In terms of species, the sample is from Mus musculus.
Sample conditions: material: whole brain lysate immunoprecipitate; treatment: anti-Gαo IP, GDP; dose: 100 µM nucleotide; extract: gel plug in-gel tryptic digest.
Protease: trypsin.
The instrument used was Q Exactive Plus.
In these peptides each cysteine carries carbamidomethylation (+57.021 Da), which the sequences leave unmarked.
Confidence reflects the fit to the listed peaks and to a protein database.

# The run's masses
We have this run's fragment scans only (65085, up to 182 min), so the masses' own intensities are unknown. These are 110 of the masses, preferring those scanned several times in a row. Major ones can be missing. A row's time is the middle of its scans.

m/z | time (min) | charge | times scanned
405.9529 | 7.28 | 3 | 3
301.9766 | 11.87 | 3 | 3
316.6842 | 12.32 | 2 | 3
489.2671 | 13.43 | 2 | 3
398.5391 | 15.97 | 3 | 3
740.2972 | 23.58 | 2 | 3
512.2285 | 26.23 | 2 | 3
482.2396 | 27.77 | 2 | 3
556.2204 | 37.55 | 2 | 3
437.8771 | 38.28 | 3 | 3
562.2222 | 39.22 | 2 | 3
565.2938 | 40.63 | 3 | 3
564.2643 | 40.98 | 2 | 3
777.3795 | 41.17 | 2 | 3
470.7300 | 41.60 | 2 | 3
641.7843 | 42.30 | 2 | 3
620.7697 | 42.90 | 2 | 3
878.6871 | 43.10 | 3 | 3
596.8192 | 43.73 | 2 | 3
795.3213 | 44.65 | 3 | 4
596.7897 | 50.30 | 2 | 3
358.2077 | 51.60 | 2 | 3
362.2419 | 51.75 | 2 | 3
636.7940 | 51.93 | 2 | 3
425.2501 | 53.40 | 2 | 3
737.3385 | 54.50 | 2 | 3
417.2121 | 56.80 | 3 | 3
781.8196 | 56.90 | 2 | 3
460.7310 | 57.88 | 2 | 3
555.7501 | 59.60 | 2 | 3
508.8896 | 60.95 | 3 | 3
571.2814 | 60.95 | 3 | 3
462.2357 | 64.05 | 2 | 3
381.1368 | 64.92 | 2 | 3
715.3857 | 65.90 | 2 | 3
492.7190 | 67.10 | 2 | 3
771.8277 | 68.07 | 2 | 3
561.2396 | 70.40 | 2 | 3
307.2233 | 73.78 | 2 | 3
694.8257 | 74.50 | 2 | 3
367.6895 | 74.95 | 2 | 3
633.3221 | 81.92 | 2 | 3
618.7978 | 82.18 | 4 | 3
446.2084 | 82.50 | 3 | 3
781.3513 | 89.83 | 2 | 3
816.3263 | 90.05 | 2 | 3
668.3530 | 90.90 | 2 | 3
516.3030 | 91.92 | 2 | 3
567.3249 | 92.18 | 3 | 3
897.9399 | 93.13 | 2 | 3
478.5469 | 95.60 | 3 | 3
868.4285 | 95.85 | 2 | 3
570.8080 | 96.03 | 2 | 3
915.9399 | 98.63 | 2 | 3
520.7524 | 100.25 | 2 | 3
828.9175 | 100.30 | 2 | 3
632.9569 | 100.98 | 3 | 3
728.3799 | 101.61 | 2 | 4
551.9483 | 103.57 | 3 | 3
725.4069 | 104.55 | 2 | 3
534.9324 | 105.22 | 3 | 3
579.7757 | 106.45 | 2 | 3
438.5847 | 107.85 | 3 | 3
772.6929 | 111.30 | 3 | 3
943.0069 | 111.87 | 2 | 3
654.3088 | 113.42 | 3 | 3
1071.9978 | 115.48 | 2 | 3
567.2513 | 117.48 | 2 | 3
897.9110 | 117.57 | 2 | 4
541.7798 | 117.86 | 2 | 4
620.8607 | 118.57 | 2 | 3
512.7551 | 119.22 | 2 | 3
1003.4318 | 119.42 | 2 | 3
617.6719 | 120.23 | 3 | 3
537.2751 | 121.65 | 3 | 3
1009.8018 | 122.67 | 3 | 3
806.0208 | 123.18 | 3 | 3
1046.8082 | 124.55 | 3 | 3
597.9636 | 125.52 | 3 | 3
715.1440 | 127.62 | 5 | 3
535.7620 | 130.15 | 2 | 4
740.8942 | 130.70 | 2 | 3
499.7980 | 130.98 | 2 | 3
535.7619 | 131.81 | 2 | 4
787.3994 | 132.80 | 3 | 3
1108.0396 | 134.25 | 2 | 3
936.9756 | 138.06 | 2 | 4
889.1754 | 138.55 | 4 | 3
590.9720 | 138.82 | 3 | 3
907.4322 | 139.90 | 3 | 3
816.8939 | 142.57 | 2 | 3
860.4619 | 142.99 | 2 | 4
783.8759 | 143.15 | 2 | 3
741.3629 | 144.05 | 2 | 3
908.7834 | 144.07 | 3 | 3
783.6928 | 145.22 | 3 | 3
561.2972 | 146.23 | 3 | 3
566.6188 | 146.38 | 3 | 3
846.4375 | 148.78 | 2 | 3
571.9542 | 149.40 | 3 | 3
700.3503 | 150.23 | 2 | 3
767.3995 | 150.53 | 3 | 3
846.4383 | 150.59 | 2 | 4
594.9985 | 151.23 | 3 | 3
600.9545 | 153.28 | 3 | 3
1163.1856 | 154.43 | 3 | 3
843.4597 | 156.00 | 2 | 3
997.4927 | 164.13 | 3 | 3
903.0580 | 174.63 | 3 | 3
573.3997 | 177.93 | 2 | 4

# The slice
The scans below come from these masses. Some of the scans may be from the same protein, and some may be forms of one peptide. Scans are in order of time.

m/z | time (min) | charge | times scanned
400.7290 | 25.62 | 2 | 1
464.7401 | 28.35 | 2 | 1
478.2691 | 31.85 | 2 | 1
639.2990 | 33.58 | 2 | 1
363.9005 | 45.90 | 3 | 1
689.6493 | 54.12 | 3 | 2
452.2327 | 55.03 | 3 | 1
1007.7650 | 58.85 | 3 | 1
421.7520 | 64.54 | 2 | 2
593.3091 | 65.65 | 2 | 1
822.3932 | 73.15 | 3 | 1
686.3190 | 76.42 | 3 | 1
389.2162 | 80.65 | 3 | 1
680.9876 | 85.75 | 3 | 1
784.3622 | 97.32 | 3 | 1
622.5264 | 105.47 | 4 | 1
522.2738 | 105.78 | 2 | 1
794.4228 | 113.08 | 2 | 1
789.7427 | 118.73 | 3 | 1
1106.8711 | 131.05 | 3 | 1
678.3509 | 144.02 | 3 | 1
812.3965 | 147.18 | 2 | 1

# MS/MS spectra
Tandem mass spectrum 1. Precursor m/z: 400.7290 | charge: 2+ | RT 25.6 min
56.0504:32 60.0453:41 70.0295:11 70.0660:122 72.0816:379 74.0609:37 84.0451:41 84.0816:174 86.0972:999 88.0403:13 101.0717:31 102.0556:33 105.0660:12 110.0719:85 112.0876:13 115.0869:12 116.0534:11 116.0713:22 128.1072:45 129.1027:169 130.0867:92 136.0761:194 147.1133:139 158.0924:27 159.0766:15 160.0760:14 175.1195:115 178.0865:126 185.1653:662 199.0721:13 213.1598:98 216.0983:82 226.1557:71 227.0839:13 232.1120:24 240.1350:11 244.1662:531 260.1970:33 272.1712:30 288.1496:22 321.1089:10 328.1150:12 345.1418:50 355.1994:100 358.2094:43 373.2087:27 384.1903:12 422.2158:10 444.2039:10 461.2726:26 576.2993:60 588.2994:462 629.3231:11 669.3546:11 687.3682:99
Call: LVSQEPK - near certain, 98%
Source protein: DNA damage-binding protein 1 (Ddb1, Q3U1J4) (or a close relative)
Peak assignments: imm(L/I) (86.0972); a2 (185.1653); y2 (244.1662); y5 (588.2994); imm(V) (72.0816); imm(K-NH3) (84.0816); y1-H2O (129.1027); y1 (147.1133); imm(P) (70.0660); y3-H2O (355.1994); y6 (687.3682); b2 (213.1598); y1-NH3 (130.0867); int. SQ (216.0983); y2-H2O (226.1557); int. SQE (345.1418); imm(S) (60.0453); imm(E-H2O) (84.0451); imm(E) (102.0556); imm(Q) (101.0717); y3 (373.2087); y6-H2O (669.3546)

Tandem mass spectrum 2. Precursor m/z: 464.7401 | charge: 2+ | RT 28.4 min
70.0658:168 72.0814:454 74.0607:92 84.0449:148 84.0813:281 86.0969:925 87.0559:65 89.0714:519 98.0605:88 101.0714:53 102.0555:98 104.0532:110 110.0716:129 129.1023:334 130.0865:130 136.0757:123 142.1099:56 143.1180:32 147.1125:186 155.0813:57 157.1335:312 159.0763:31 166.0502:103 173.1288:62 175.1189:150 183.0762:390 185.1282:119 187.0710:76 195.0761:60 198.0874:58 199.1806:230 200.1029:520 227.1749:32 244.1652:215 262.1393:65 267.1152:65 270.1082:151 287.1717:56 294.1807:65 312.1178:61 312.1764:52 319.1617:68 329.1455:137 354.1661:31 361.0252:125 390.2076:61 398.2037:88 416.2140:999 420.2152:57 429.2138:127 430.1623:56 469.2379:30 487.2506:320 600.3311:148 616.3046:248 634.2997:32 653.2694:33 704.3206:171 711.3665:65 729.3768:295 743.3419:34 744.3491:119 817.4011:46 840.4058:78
Call: AQEIAPGDK - near certain, 99%
Source protein: Peptidyl-prolyl cis-trans isomerase D (Ppid, Q9CR16)
Peak assignments: y4 (416.2140); imm(L/I) (86.0969); b2 (200.1029); b2-NH3 (183.0762); y1-H2O (129.1023); y5 (487.2506); int. IA-CO (157.1335); y7 (729.3768); imm(K-NH3) (84.0813); y1 (147.1125); imm(P) (70.0658); int. PGD (270.1082); imm(E-H2O) (84.0449); y6 (600.3311); b3 (329.1455); y1-NH3 (130.0865); int. IA (185.1282); imm(E) (102.0555); y4-H2O (398.2037); y8-NH3 (840.4058); y3 (319.1617); y2 (262.1393); y7-H2O (711.3665); b3-NH3 (312.1178); y8-H2O++ (420.2152); int. PG (155.0813); imm(Q) (101.0714); y5-H2O (469.2379)

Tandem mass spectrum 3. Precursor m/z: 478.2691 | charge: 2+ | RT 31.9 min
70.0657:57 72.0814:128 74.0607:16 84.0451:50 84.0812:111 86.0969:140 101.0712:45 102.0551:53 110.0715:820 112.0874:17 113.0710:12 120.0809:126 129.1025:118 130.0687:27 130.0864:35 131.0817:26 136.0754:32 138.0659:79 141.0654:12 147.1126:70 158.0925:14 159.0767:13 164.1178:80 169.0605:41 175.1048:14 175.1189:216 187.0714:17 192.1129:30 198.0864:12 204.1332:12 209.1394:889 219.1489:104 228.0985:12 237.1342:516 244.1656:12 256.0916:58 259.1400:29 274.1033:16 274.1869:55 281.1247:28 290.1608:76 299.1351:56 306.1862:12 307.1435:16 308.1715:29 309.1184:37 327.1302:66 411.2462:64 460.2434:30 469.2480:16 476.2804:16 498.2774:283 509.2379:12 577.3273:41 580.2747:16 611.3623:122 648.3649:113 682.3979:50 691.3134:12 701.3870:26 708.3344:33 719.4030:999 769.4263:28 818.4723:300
Call: HVAATSLTR - near certain, 99%
Source protein: Huntingtin (Htt, P42859)
Peak assignments: y7 (719.4030); a2 (209.1394); imm(H) (110.0715); b2 (237.1342); y8 (818.4723); y1 (175.1189); imm(L/I) (86.0969); imm(V) (72.0814); y6 (648.3649); b3-H2O (290.1608); y5 (577.3273); y2-NH3 (259.1400); b3 (308.1715); y7-H2O (701.3870); imm(R-NH3) (112.0874); y4 (476.2804); imm(T) (74.0607); y1-NH3 (158.0925)

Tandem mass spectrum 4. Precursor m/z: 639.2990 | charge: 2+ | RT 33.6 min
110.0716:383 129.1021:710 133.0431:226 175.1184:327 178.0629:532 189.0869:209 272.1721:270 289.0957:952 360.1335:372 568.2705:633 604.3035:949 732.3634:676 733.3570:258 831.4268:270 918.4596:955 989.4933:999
Call: CQASVQGATEAR - near certain, 99%
Source protein: Protein O-linked-mannose beta-1,4-N-acetylglucosaminyltransferase 2 (Pomgnt2, Q8BW41)
Peak assignments: y10 (989.4933); y9 (918.4596); b2 (289.0957); y6 (604.3035); y7 (732.3634); b3 (360.1335); y1 (175.1184); y8 (831.4268); a1 (133.0431)

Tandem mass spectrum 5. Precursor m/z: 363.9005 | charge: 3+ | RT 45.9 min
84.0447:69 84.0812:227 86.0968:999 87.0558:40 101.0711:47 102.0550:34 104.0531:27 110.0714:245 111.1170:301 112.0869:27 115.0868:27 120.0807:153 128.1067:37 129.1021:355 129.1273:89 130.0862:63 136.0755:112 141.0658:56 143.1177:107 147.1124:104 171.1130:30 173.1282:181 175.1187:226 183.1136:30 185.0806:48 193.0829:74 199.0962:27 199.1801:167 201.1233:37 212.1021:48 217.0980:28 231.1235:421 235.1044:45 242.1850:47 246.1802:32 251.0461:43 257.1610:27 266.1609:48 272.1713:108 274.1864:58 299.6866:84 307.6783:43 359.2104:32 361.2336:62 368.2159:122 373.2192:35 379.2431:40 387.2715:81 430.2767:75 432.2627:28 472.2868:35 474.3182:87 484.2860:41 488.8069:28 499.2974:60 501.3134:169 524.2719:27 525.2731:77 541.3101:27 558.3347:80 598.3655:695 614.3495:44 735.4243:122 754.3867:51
Call: LLKHPNIVR - near certain, 99%
Source protein: Calcium/calmodulin-dependent protein kinase type II subunit alpha (Camk2a, P11798) (or a close relative)
Peak assignments: imm(L/I) (86.0968); y5 (598.3655); imm(H) (110.0714); imm(K-NH3) (84.0812); y1 (175.1187); y4 (501.3134); a2 (199.1801); y6 (735.4243); y6++ (368.2159); b4-H2O (474.3182); y5++ (299.6866); y3 (387.2715); y2 (274.1864); int. KH (266.1609); int. PN (212.1021); int. LK (242.1850); y4-NH3 (484.2860); int. LKH (379.2431); imm(N) (87.0558); y7++ (432.2627); y8++ (488.8069); imm(R-NH3) (112.0869); y2-NH3 (257.1610)

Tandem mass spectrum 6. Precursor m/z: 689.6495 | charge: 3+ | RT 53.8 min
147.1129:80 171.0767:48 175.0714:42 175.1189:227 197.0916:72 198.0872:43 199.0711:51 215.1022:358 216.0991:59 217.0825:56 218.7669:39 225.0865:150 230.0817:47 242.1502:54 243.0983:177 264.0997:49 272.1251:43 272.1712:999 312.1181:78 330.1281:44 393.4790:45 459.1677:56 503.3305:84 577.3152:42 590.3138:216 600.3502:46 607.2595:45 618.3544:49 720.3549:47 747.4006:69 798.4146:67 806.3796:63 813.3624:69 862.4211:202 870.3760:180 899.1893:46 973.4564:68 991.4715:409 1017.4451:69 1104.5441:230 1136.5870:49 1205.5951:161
Call: [Delta:H(2)C(2)]-ESSESTNTTIEDEDTKVR - very likely, 85%
Source protein: Calcium/calmodulin-dependent protein kinase type II subunit alpha (Camk2a, P11798)
Peak assignments: y8 (991.4715); a2 (215.1022); y9 (1104.5441); y1 (175.1189); y7 (862.4211); b2 (243.0983); y10 (1205.5951); b2-H2O (225.0865); y4 (503.3305); b3-H2O (312.1181); y6 (747.4006); y8-H2O (973.4564); int. TN (216.0991); b4 (459.1677); int. SE (217.0825); int. SE-H2O (199.0711); y5 (618.3544); y5-H2O (600.3502); b3 (330.1281); int. TN-H2O (198.0872); int. SS (175.0714)

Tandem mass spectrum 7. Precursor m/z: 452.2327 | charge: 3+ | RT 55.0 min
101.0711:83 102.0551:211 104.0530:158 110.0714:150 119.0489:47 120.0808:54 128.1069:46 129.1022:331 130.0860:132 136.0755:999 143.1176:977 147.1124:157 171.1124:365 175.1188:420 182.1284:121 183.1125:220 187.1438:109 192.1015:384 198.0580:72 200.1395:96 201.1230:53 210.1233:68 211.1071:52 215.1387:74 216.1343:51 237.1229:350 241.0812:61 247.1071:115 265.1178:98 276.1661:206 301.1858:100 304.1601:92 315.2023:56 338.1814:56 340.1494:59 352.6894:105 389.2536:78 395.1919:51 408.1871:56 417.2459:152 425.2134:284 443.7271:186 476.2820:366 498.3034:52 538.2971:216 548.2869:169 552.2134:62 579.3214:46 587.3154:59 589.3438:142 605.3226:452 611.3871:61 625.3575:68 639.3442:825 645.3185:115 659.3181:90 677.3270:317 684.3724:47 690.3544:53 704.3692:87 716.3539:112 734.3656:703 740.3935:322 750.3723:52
Call: VVQMFETMLTR - toss-up, 55%
Source protein: Dynein, axonemal, heavy chain 10 (Dnah10, D3YYQ8), if the peptide is right
Peak assignments: b6 (734.3656); b5 (605.3226); y1 (175.1188); imm(E) (102.0551); y2 (276.1661); imm(M) (104.0530); b6-H2O (716.3539); imm(Q) (101.0711); y3 (389.2536); imm(F) (120.0808); y6 (750.3723)

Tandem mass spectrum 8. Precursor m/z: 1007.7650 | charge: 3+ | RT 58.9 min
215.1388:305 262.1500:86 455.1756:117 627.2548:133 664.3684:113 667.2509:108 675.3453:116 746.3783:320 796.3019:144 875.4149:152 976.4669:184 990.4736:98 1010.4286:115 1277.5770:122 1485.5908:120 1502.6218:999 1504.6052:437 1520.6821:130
Call: no reliable match

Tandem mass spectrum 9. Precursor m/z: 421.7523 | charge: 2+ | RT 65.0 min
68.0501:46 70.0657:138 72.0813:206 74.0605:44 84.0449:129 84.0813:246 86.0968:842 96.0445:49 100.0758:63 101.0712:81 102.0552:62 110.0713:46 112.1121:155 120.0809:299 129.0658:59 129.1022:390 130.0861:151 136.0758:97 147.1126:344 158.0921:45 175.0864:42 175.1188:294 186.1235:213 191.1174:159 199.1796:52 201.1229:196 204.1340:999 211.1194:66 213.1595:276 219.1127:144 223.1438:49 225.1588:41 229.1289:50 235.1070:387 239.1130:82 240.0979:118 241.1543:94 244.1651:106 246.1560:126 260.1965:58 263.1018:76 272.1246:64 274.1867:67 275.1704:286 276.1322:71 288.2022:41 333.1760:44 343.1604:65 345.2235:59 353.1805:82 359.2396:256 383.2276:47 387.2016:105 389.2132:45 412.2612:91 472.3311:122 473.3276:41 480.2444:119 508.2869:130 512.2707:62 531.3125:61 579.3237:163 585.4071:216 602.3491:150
Call: [Delta:H(2)C(2)]-ITAAEALK - likely, 75%
Source protein: Calcium/calmodulin-dependent protein kinase type II subunit alpha (Camk2a, P11798), if the peptide is right
Peak assignments: imm(L/I) (86.0968); y1-H2O (129.1022); y1 (147.1126); a2 (213.1595); imm(K-NH3) (84.0813); a1 (112.1121); y1-NH3 (130.0861); y6 (602.3491); imm(E-H2O) (84.0449); b2 (241.1543); int. AAEA (343.1604); int. AAE (272.1246); imm(E) (102.0552); b5 (512.2707); y5 (531.3125); y2 (260.1965); b2-H2O (223.1438); b4 (383.2276); imm(T) (74.0605)

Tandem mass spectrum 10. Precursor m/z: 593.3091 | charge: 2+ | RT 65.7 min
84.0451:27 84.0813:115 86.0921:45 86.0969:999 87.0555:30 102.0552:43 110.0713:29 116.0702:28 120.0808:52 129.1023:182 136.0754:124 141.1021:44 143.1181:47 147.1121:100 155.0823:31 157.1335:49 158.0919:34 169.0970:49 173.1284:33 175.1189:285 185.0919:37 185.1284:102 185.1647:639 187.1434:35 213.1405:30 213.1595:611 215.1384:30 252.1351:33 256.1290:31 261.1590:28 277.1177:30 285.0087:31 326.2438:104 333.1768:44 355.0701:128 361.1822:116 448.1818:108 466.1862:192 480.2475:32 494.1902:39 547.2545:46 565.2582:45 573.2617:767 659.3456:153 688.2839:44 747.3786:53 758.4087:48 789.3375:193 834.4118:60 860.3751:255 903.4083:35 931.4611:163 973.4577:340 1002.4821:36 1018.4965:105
Call: IVLATDPDADR - near certain, 99%
Source protein: Glucose 1,6-bisphosphate synthase (Pgm2l1, Q8CAA7)
Peak assignments: imm(L/I) (86.0969); y5 (573.2617); a2 (185.1647); b2 (213.1595); y9 (973.4577); y1 (175.1189); y8 (860.3751); y7 (789.3375); y3 (361.1822); b3 (326.2438); int. LA (185.1284); int. LA-CO (157.1335); y6 (688.2839); y1-NH3 (158.0919)
Probable second peptide in the scan: APSPSGLMSPSR [z=2] - b2 (169.0970); b3 (256.1290); y7 (747.3786); y8 (834.4118); y9 (931.4611); y10 (1018.4965)

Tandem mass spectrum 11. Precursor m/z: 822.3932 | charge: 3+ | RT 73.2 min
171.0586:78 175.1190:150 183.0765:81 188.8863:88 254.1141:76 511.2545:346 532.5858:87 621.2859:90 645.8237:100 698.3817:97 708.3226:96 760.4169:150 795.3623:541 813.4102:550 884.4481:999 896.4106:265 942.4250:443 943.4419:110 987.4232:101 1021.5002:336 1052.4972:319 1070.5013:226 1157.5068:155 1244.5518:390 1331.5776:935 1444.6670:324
Call: RLLEGEDAHLSSSQFSSGSQSSR - near certain, 99%
Source protein: Keratin, type I cytoskeletal 14 (KRT14, P02533, Homo sapiens) (or a close relative), a common contaminant
Peak assignments: b8 (884.4481); y13 (1331.5776); b7 (813.4102); y8 (795.3623); y9 (942.4250); y12 (1244.5518); b9++ (511.2545); b9 (1021.5002); y14 (1444.6670); y10 (1070.5013); y11 (1157.5068); y1 (175.1190); b12-H2O++ (645.8237); b6 (698.3817); y7 (708.3226); y6 (621.2859)

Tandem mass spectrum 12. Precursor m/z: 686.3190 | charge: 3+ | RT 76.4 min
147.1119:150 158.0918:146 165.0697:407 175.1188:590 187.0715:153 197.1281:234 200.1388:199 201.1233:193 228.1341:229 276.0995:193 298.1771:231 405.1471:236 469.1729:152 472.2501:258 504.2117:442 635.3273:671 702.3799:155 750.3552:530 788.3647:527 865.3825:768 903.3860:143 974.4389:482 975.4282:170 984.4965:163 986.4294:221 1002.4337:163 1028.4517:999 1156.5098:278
Call: M[Oxidation]QEVVANLQYDDGSGMKR - near certain, 99%
Source protein: DNA damage-binding protein 1 (Ddb1, Q3U1J4)
Peak assignments: y9 (1028.4517); y8 (865.3825); y6 (635.3273); y1 (175.1188); y7 (750.3552); b7 (788.3647); b4 (504.2117); y10 (1156.5098); b3 (405.1471); int. NL (228.1341); int. NL-CO (200.1388); b2 (276.0995); y1-NH3 (158.0918)

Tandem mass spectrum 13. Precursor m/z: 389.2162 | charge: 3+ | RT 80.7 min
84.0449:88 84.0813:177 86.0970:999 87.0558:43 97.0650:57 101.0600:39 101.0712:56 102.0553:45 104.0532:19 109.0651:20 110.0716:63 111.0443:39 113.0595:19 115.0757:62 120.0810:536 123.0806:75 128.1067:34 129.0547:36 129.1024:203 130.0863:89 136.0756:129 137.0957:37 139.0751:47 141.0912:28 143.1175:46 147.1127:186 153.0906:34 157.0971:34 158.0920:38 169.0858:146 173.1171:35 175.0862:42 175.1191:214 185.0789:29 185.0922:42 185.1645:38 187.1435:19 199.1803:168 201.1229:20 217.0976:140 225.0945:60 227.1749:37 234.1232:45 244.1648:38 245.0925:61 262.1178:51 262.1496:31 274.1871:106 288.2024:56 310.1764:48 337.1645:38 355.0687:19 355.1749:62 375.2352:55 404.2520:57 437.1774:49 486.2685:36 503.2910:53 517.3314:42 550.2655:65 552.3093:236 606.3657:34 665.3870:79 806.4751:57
Call: SHPDLLQLSR - near certain, 99%
Source protein: Inverted formin-2 (Inf2, Q0GNC1)
Peak assignments: imm(L/I) (86.0970); y1 (175.1191); imm(Q-NH3) (84.0449); b5 (550.2655); imm(H) (110.0716); b2 (225.0945); imm(Q) (101.0712); y3 (375.2352); y4 (503.2910); b4 (437.1774); y1-NH3 (158.0920); y4-NH3 (486.2685); y2 (262.1496)

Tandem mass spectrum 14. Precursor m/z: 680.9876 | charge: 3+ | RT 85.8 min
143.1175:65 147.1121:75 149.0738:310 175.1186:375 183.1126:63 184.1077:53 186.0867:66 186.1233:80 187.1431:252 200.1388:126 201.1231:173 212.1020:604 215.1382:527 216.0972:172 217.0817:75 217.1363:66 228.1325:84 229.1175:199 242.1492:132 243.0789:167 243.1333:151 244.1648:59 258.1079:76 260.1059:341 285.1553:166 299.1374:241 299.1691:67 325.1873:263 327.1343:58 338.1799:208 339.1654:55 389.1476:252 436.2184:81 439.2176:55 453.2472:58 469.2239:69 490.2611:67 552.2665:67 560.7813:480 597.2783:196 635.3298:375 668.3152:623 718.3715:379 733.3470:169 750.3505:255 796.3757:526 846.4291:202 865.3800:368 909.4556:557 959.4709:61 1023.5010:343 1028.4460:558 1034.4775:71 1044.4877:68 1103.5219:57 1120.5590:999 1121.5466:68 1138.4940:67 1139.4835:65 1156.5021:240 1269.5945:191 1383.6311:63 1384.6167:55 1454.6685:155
Against scan 12, the neutral mass is about 15.99 Da lighter. The peaks in common include scan 12's y1, y6, y7, y8, y9 and y10. Shifted by that mass: that scan's b2 to 260.1059, b3 to 389.1476.
Call: MQEVVANLQYDDGSGMKR - near certain, 99%
Source protein: DNA damage-binding protein 1 (Ddb1, Q3U1J4)
Peak assignments: y9 (1028.4460); y1 (175.1186); y6 (635.3298); y8 (865.3800); b2 (260.1059); y7 (750.3505); b3 (389.1476); y10 (1156.5021); y11 (1269.5945); b2-NH3 (243.0789); int. VAN (285.1553); y13 (1454.6685); int. ANL (299.1691); y10-H2O (1138.4940); y10-NH3 (1139.4835); y12 (1383.6311)
Probable second peptide in the scan: LEPNLQAQMYR [z=2] - b2 (243.1333); y2 (338.1799); y3 (469.2239); y4 (597.2783); y5 (668.3152); y6 (796.3757); y7 (909.4556); y8 (1023.5010); y9 (1120.5590)

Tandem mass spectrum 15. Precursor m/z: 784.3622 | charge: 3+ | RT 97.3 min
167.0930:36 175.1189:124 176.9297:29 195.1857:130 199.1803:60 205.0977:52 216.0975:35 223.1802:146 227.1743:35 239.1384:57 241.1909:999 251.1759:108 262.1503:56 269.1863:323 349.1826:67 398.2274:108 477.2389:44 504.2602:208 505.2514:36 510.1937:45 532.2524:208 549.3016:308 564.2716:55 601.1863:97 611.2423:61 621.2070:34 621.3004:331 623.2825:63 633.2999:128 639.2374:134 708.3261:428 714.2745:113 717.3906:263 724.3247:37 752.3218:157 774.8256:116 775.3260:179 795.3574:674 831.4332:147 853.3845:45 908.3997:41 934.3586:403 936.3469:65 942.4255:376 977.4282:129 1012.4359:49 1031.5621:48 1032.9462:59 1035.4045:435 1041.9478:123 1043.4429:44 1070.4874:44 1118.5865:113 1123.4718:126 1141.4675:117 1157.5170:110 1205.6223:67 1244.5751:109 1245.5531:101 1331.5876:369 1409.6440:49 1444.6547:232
Compared with scan 11, this peptide measures about 114.09 Da lighter. The peaks in common include scan 11's y6, y7, y8, y9, y10, y11, y13 and y14.
Call: [Acetyl]-LLEGEDAHLSSSQFSSGSQSSR - very likely, 85%
Source protein: Keratin, type I cytoskeletal 14 (KRT14, P02533, Homo sapiens) (or a close relative), a common contaminant
Peak assignments: a2 (241.1909); y8 (795.3574); y7 (708.3261); y9 (942.4255); y13 (1331.5876); y6 (621.3004); b2 (269.1863); y14 (1444.6547); y19++ (977.4282); y1 (175.1189); y20++ (1041.9478); y11 (1157.5170); b2-H2O (251.1759); b3 (398.2274); y3 (349.1826); y20-H2O++ (1032.9462); y2 (262.1503); y5 (564.2716); b13 (1409.6440); y4 (477.2389); y10 (1070.4874); int. SQ (216.0975)

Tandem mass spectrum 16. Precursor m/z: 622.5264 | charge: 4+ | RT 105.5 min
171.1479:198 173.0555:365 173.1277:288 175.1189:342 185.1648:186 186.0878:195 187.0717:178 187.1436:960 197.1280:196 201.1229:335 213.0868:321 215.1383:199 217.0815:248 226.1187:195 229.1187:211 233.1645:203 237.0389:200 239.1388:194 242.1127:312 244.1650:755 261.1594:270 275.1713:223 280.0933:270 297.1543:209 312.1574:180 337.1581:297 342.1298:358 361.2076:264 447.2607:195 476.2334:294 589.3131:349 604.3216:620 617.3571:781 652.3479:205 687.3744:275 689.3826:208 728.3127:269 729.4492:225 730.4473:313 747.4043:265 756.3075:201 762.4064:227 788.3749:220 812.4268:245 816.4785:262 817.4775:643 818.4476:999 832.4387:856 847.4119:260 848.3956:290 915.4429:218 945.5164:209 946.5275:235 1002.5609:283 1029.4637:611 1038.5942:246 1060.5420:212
Call: DGSGDSHPDFPEDADIDLKDVDK - very likely, 90%
Source protein: Peptidyl-prolyl cis-trans isomerase D (Ppid, Q9CR16)
Peak assignments: y7 (832.4387); y5 (604.3216); b2 (173.0555); y4 (476.2334); y3 (361.2076); y8 isotope (946.5275); y9 (1060.5420); y8 (945.5164)

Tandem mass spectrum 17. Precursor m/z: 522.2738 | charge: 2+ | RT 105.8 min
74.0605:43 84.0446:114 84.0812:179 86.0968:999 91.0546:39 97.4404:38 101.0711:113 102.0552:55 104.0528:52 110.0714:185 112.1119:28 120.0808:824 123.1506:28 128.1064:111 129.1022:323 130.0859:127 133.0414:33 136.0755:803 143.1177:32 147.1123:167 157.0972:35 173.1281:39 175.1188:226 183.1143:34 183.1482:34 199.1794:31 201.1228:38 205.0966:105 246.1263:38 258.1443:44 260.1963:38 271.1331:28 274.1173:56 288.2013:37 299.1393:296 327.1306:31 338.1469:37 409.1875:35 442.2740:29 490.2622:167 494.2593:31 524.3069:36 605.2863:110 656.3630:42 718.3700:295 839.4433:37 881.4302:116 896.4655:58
Call: FGSLDTYLK - near certain, 98%
Source protein: Tyrosine-protein kinase JAK2 (Jak2, Q62120)
Peak assignments: imm(L/I) (86.0968); imm(F) (120.0808); imm(Y) (136.0755); y1-H2O (129.1022); imm(K-NH3) (84.0812); y1 (147.1123); y1-NH3 (130.0859); b2 (205.0966); y8 (896.4655); b3-H2O (274.1173); int. GSL (258.1443); imm(T) (74.0605); int. SL-CO (173.1281); int. SL (201.1228); y2 (260.1963); y7 (839.4433); y4 (524.3069); int. SL-H2O (183.1143)

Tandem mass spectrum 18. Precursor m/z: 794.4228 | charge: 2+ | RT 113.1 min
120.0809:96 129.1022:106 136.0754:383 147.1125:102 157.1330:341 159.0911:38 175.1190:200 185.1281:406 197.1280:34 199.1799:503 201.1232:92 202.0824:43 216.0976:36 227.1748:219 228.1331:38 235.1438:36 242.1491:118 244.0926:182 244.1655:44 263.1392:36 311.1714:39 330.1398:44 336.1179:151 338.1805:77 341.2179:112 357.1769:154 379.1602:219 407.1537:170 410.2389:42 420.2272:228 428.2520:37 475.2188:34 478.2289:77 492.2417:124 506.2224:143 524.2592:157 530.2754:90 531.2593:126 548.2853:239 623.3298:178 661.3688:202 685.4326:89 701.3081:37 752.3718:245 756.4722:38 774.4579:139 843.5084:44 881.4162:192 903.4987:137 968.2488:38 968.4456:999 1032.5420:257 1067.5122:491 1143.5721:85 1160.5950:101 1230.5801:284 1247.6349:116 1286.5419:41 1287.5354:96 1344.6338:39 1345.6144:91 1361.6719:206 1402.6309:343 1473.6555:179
Call: LINSQEELIQCLK - near certain, 99%
Source protein: Kinesin-like protein KIF21B (Kif21b, Q9QXL1)
Peak assignments: a2 (199.1799); y8 (1032.5420); y4 (548.2853); y3 (420.2272); b2 (227.1748); y11 (1361.6719); y5 (661.3688); y6 (774.4579); y7 (903.4987); y4-NH3 (531.2593); y10 (1247.6349); b3 (341.2179); y1-H2O (129.1022); y1 (147.1125); y9 (1160.5950); y4-H2O (530.2754); y9-NH3 (1143.5721); int. NSQ (330.1398); b4-H2O (410.2389); y11-NH3 (1344.6338); b4 (428.2520)
Probable second peptide in the scan: IAGDYVSEEVWYR [z=2] - y1 (175.1190); b2 (185.1281); b3 (242.1491); y2 (338.1805); b4 (357.1769); y3 (524.2592); y4 (623.3298); y5 (752.3718); y6 (881.4162); y7 (968.4456); y8 (1067.5122); y9 (1230.5801); y11 (1402.6309); y12 (1473.6555)

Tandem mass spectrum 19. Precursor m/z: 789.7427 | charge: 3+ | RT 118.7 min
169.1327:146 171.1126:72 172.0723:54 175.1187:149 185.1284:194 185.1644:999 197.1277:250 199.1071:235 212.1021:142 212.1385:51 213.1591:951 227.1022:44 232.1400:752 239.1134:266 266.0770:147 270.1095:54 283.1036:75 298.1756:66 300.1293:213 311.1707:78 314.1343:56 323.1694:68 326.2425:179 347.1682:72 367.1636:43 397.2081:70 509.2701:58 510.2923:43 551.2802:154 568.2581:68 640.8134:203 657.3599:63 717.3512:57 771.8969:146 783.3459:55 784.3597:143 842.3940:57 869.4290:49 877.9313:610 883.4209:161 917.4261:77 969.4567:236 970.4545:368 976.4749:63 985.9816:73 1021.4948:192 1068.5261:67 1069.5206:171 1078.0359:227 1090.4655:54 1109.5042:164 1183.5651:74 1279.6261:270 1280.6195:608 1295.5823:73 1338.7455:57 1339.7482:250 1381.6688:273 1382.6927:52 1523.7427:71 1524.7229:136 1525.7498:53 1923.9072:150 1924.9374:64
Against scan 10, the neutral mass is about 1181.60 Da heavier. Recurring here: that scan's b2, b3 and y1.
Call: IVLATDPDADRLAVAELQEN[Deamidated]GR - very likely, 90%
Source protein: Glucose 1,6-bisphosphate synthase (Pgm2l1, Q8CAA7)
Peak assignments: a2 (185.1644); b2 (213.1591); y2 (232.1400); y16++ (877.9313); y20++ (1078.0359); int. LA (185.1284); y19++ (1021.4948); b3 (326.2425); y10-H2O (1069.5206); y1 (175.1187); y14++ (771.8969); y8 (917.4261); y18++ (985.9816); int. AV (171.1126); y3 (347.1682); b20++ (1068.5261); y6 (717.3512); int. TDP (314.1343); y14-NH3 (1525.7498); y16-NH3++ (869.4290)

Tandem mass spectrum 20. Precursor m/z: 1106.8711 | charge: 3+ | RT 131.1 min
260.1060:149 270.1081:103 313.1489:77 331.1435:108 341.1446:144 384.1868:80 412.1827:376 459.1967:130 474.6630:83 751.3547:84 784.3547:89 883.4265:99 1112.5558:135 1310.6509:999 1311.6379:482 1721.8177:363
Call: VCAQPDLVNETVTGLPDGAAPTGTEYETLTAK - very likely, 90%
Source protein: Kinesin-like protein KIF21B (Kif21b, Q9QXL1)
Peak assignments: y12 (1310.6509); int. AQPD (412.1827); y17 (1721.8177); b2 (260.1060); int. QPD (341.1446); y10 (1112.5558); b4 (459.1967); b3 (331.1435); int. PDG (270.1081); b8 (883.4265); b7 (784.3547)

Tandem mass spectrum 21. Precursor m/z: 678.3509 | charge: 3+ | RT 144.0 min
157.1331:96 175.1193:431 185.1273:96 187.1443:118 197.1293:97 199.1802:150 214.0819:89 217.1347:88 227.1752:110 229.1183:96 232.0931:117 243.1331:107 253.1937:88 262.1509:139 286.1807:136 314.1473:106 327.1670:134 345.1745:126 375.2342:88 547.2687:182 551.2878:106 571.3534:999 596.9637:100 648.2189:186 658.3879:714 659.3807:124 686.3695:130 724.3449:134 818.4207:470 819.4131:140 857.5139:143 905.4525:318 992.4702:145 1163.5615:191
Call: SGSIVELLAGGGSSCSPVLSR - near certain, 99%
Source protein: Huntingtin (Htt, P42859)
Peak assignments: y5 (571.3534); y6 (658.3879); y7 (818.4207); y1 (175.1193); y8 (905.4525); y12 (1163.5615); int. LL-CO (199.1802); y9 (992.4702); y2 (262.1509); y5++ (286.1807); b4-H2O (327.1670); b7 (686.3695); b4 (345.1745); b3 (232.0931); int. LL (227.1752); int. EL (243.1331); int. PV (197.1293); int. LA (185.1273); int. VE (229.1183); int. LA-CO (157.1331); b3-H2O (214.0819); y3 (375.2342)

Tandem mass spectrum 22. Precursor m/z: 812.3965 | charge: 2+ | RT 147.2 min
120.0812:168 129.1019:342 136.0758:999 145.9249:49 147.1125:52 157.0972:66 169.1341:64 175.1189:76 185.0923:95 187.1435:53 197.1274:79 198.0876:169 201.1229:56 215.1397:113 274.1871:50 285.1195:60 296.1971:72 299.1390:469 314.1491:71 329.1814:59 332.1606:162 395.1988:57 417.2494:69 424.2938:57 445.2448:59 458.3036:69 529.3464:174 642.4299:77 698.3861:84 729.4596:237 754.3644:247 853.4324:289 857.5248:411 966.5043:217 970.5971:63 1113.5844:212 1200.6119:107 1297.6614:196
Call: YYPSFLVSDLYEK - very likely, 90%
Source protein: Sorting nexin-25 (Snx25, Q3ZT31)
Peak assignments: imm(Y) (136.0758); a2 (299.1390); y1-H2O (129.1019); y7 (853.4324); y6 (754.3644); y8 (966.5043); y9 (1113.5844); y11 (1297.6614); imm(F) (120.0812); int. PSF (332.1606); y10 (1200.6119); int. PS (185.0923); int. PSF-H2O (314.1491); int. PS-CO (157.0972); int. PSFL (445.2448); y1 (147.1125)

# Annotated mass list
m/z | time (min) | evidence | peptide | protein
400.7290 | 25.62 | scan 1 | LVSQEPK | Ddb1 (or a close relative)
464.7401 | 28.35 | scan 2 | AQEIAPGDK | Ppid
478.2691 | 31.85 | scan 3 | HVAATSLTR | Htt
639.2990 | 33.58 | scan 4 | CQASVQGATEAR | Pomgnt2
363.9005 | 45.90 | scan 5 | LLKHPNIVR | Camk2a (or a close relative)
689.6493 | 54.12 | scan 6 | [Delta:H(2)C(2)]-ESSESTNTTIEDEDTKVR | Camk2a
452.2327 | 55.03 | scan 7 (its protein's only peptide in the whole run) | VVQMFETMLTR (uncertain) | Dnah10, if the peptide is right (rests on one peptide)
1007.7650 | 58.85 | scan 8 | unassigned | -
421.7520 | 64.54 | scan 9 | [Delta:H(2)C(2)]-ITAAEALK (uncertain) | Camk2a, if the peptide is right
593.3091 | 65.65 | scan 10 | IVLATDPDADR | Pgm2l1
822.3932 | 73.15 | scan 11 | RLLEGEDAHLSSSQFSSGSQSSR | KRT14 of Homo sapiens (or a close relative), a contaminant
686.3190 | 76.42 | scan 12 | M[Oxidation]QEVVANLQYDDGSGMKR | Ddb1
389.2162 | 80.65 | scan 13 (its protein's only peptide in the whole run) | SHPDLLQLSR | Inf2 (rests on one peptide)
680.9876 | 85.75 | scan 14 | MQEVVANLQYDDGSGMKR | Ddb1
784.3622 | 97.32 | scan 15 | [Acetyl]-LLEGEDAHLSSSQFSSGSQSSR | KRT14 of Homo sapiens (or a close relative), a contaminant
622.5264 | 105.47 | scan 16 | DGSGDSHPDFPEDADIDLKDVDK | Ppid
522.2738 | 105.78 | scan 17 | FGSLDTYLK | Jak2
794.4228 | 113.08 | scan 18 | LINSQEELIQCLK | Kif21b
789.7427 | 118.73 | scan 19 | IVLATDPDADRLAVAELQEN[Deamidated]GR | Pgm2l1
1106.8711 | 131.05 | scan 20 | VCAQPDLVNETVTGLPDGAAPTGTEYETLTAK | Kif21b
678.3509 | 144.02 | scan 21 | SGSIVELLAGGGSSCSPVLSR | Htt
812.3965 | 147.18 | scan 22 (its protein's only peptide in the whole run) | YYPSFLVSDLYEK | Snx25 (rests on one peptide)

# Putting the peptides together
- Scans 1, 12 and 14: 2 peptides of DNA damage-binding protein 1 (Ddb1, Q3U1J4). These scans cover residues 478-484 and 1105-1122 of its 1140 residues. 1 of the peptides could also come from a close relative.
- Scans 2 and 16: 2 peptides of Peptidyl-prolyl cis-trans isomerase D (Ppid, Q9CR16). These scans cover residues 196-218 and 333-341 of its 370 residues.
- Scans 3 and 21: 2 peptides of Huntingtin (Htt, P42859). These scans cover residues 396-416 and 905-913 of its 3119 residues.
- Scans 5 and 6: 2 peptides of Calcium/calmodulin-dependent protein kinase type II subunit alpha (Camk2a, P11798). These scans cover residues 66-74 and 329-346 of its 478 residues. 1 of the peptides could also come from a close relative. Scan 9 may belong here too.
- Scans 10 and 19: 2 peptides of Glucose 1,6-bisphosphate synthase (Pgm2l1, Q8CAA7). These scans cover residues 327-348 of its 621 residues.
- Scans 11 and 15: 2 peptides of Keratin, type I cytoskeletal 14 (KRT14, P02533, Homo sapiens), a common contaminant. These scans cover residues 417-439 of its 472 residues.
- Scans 18 and 20: 2 peptides of Kinesin-like protein KIF21B (Kif21b, Q9QXL1). These scans cover residues 193-205 and 238-269 of its 1668 residues.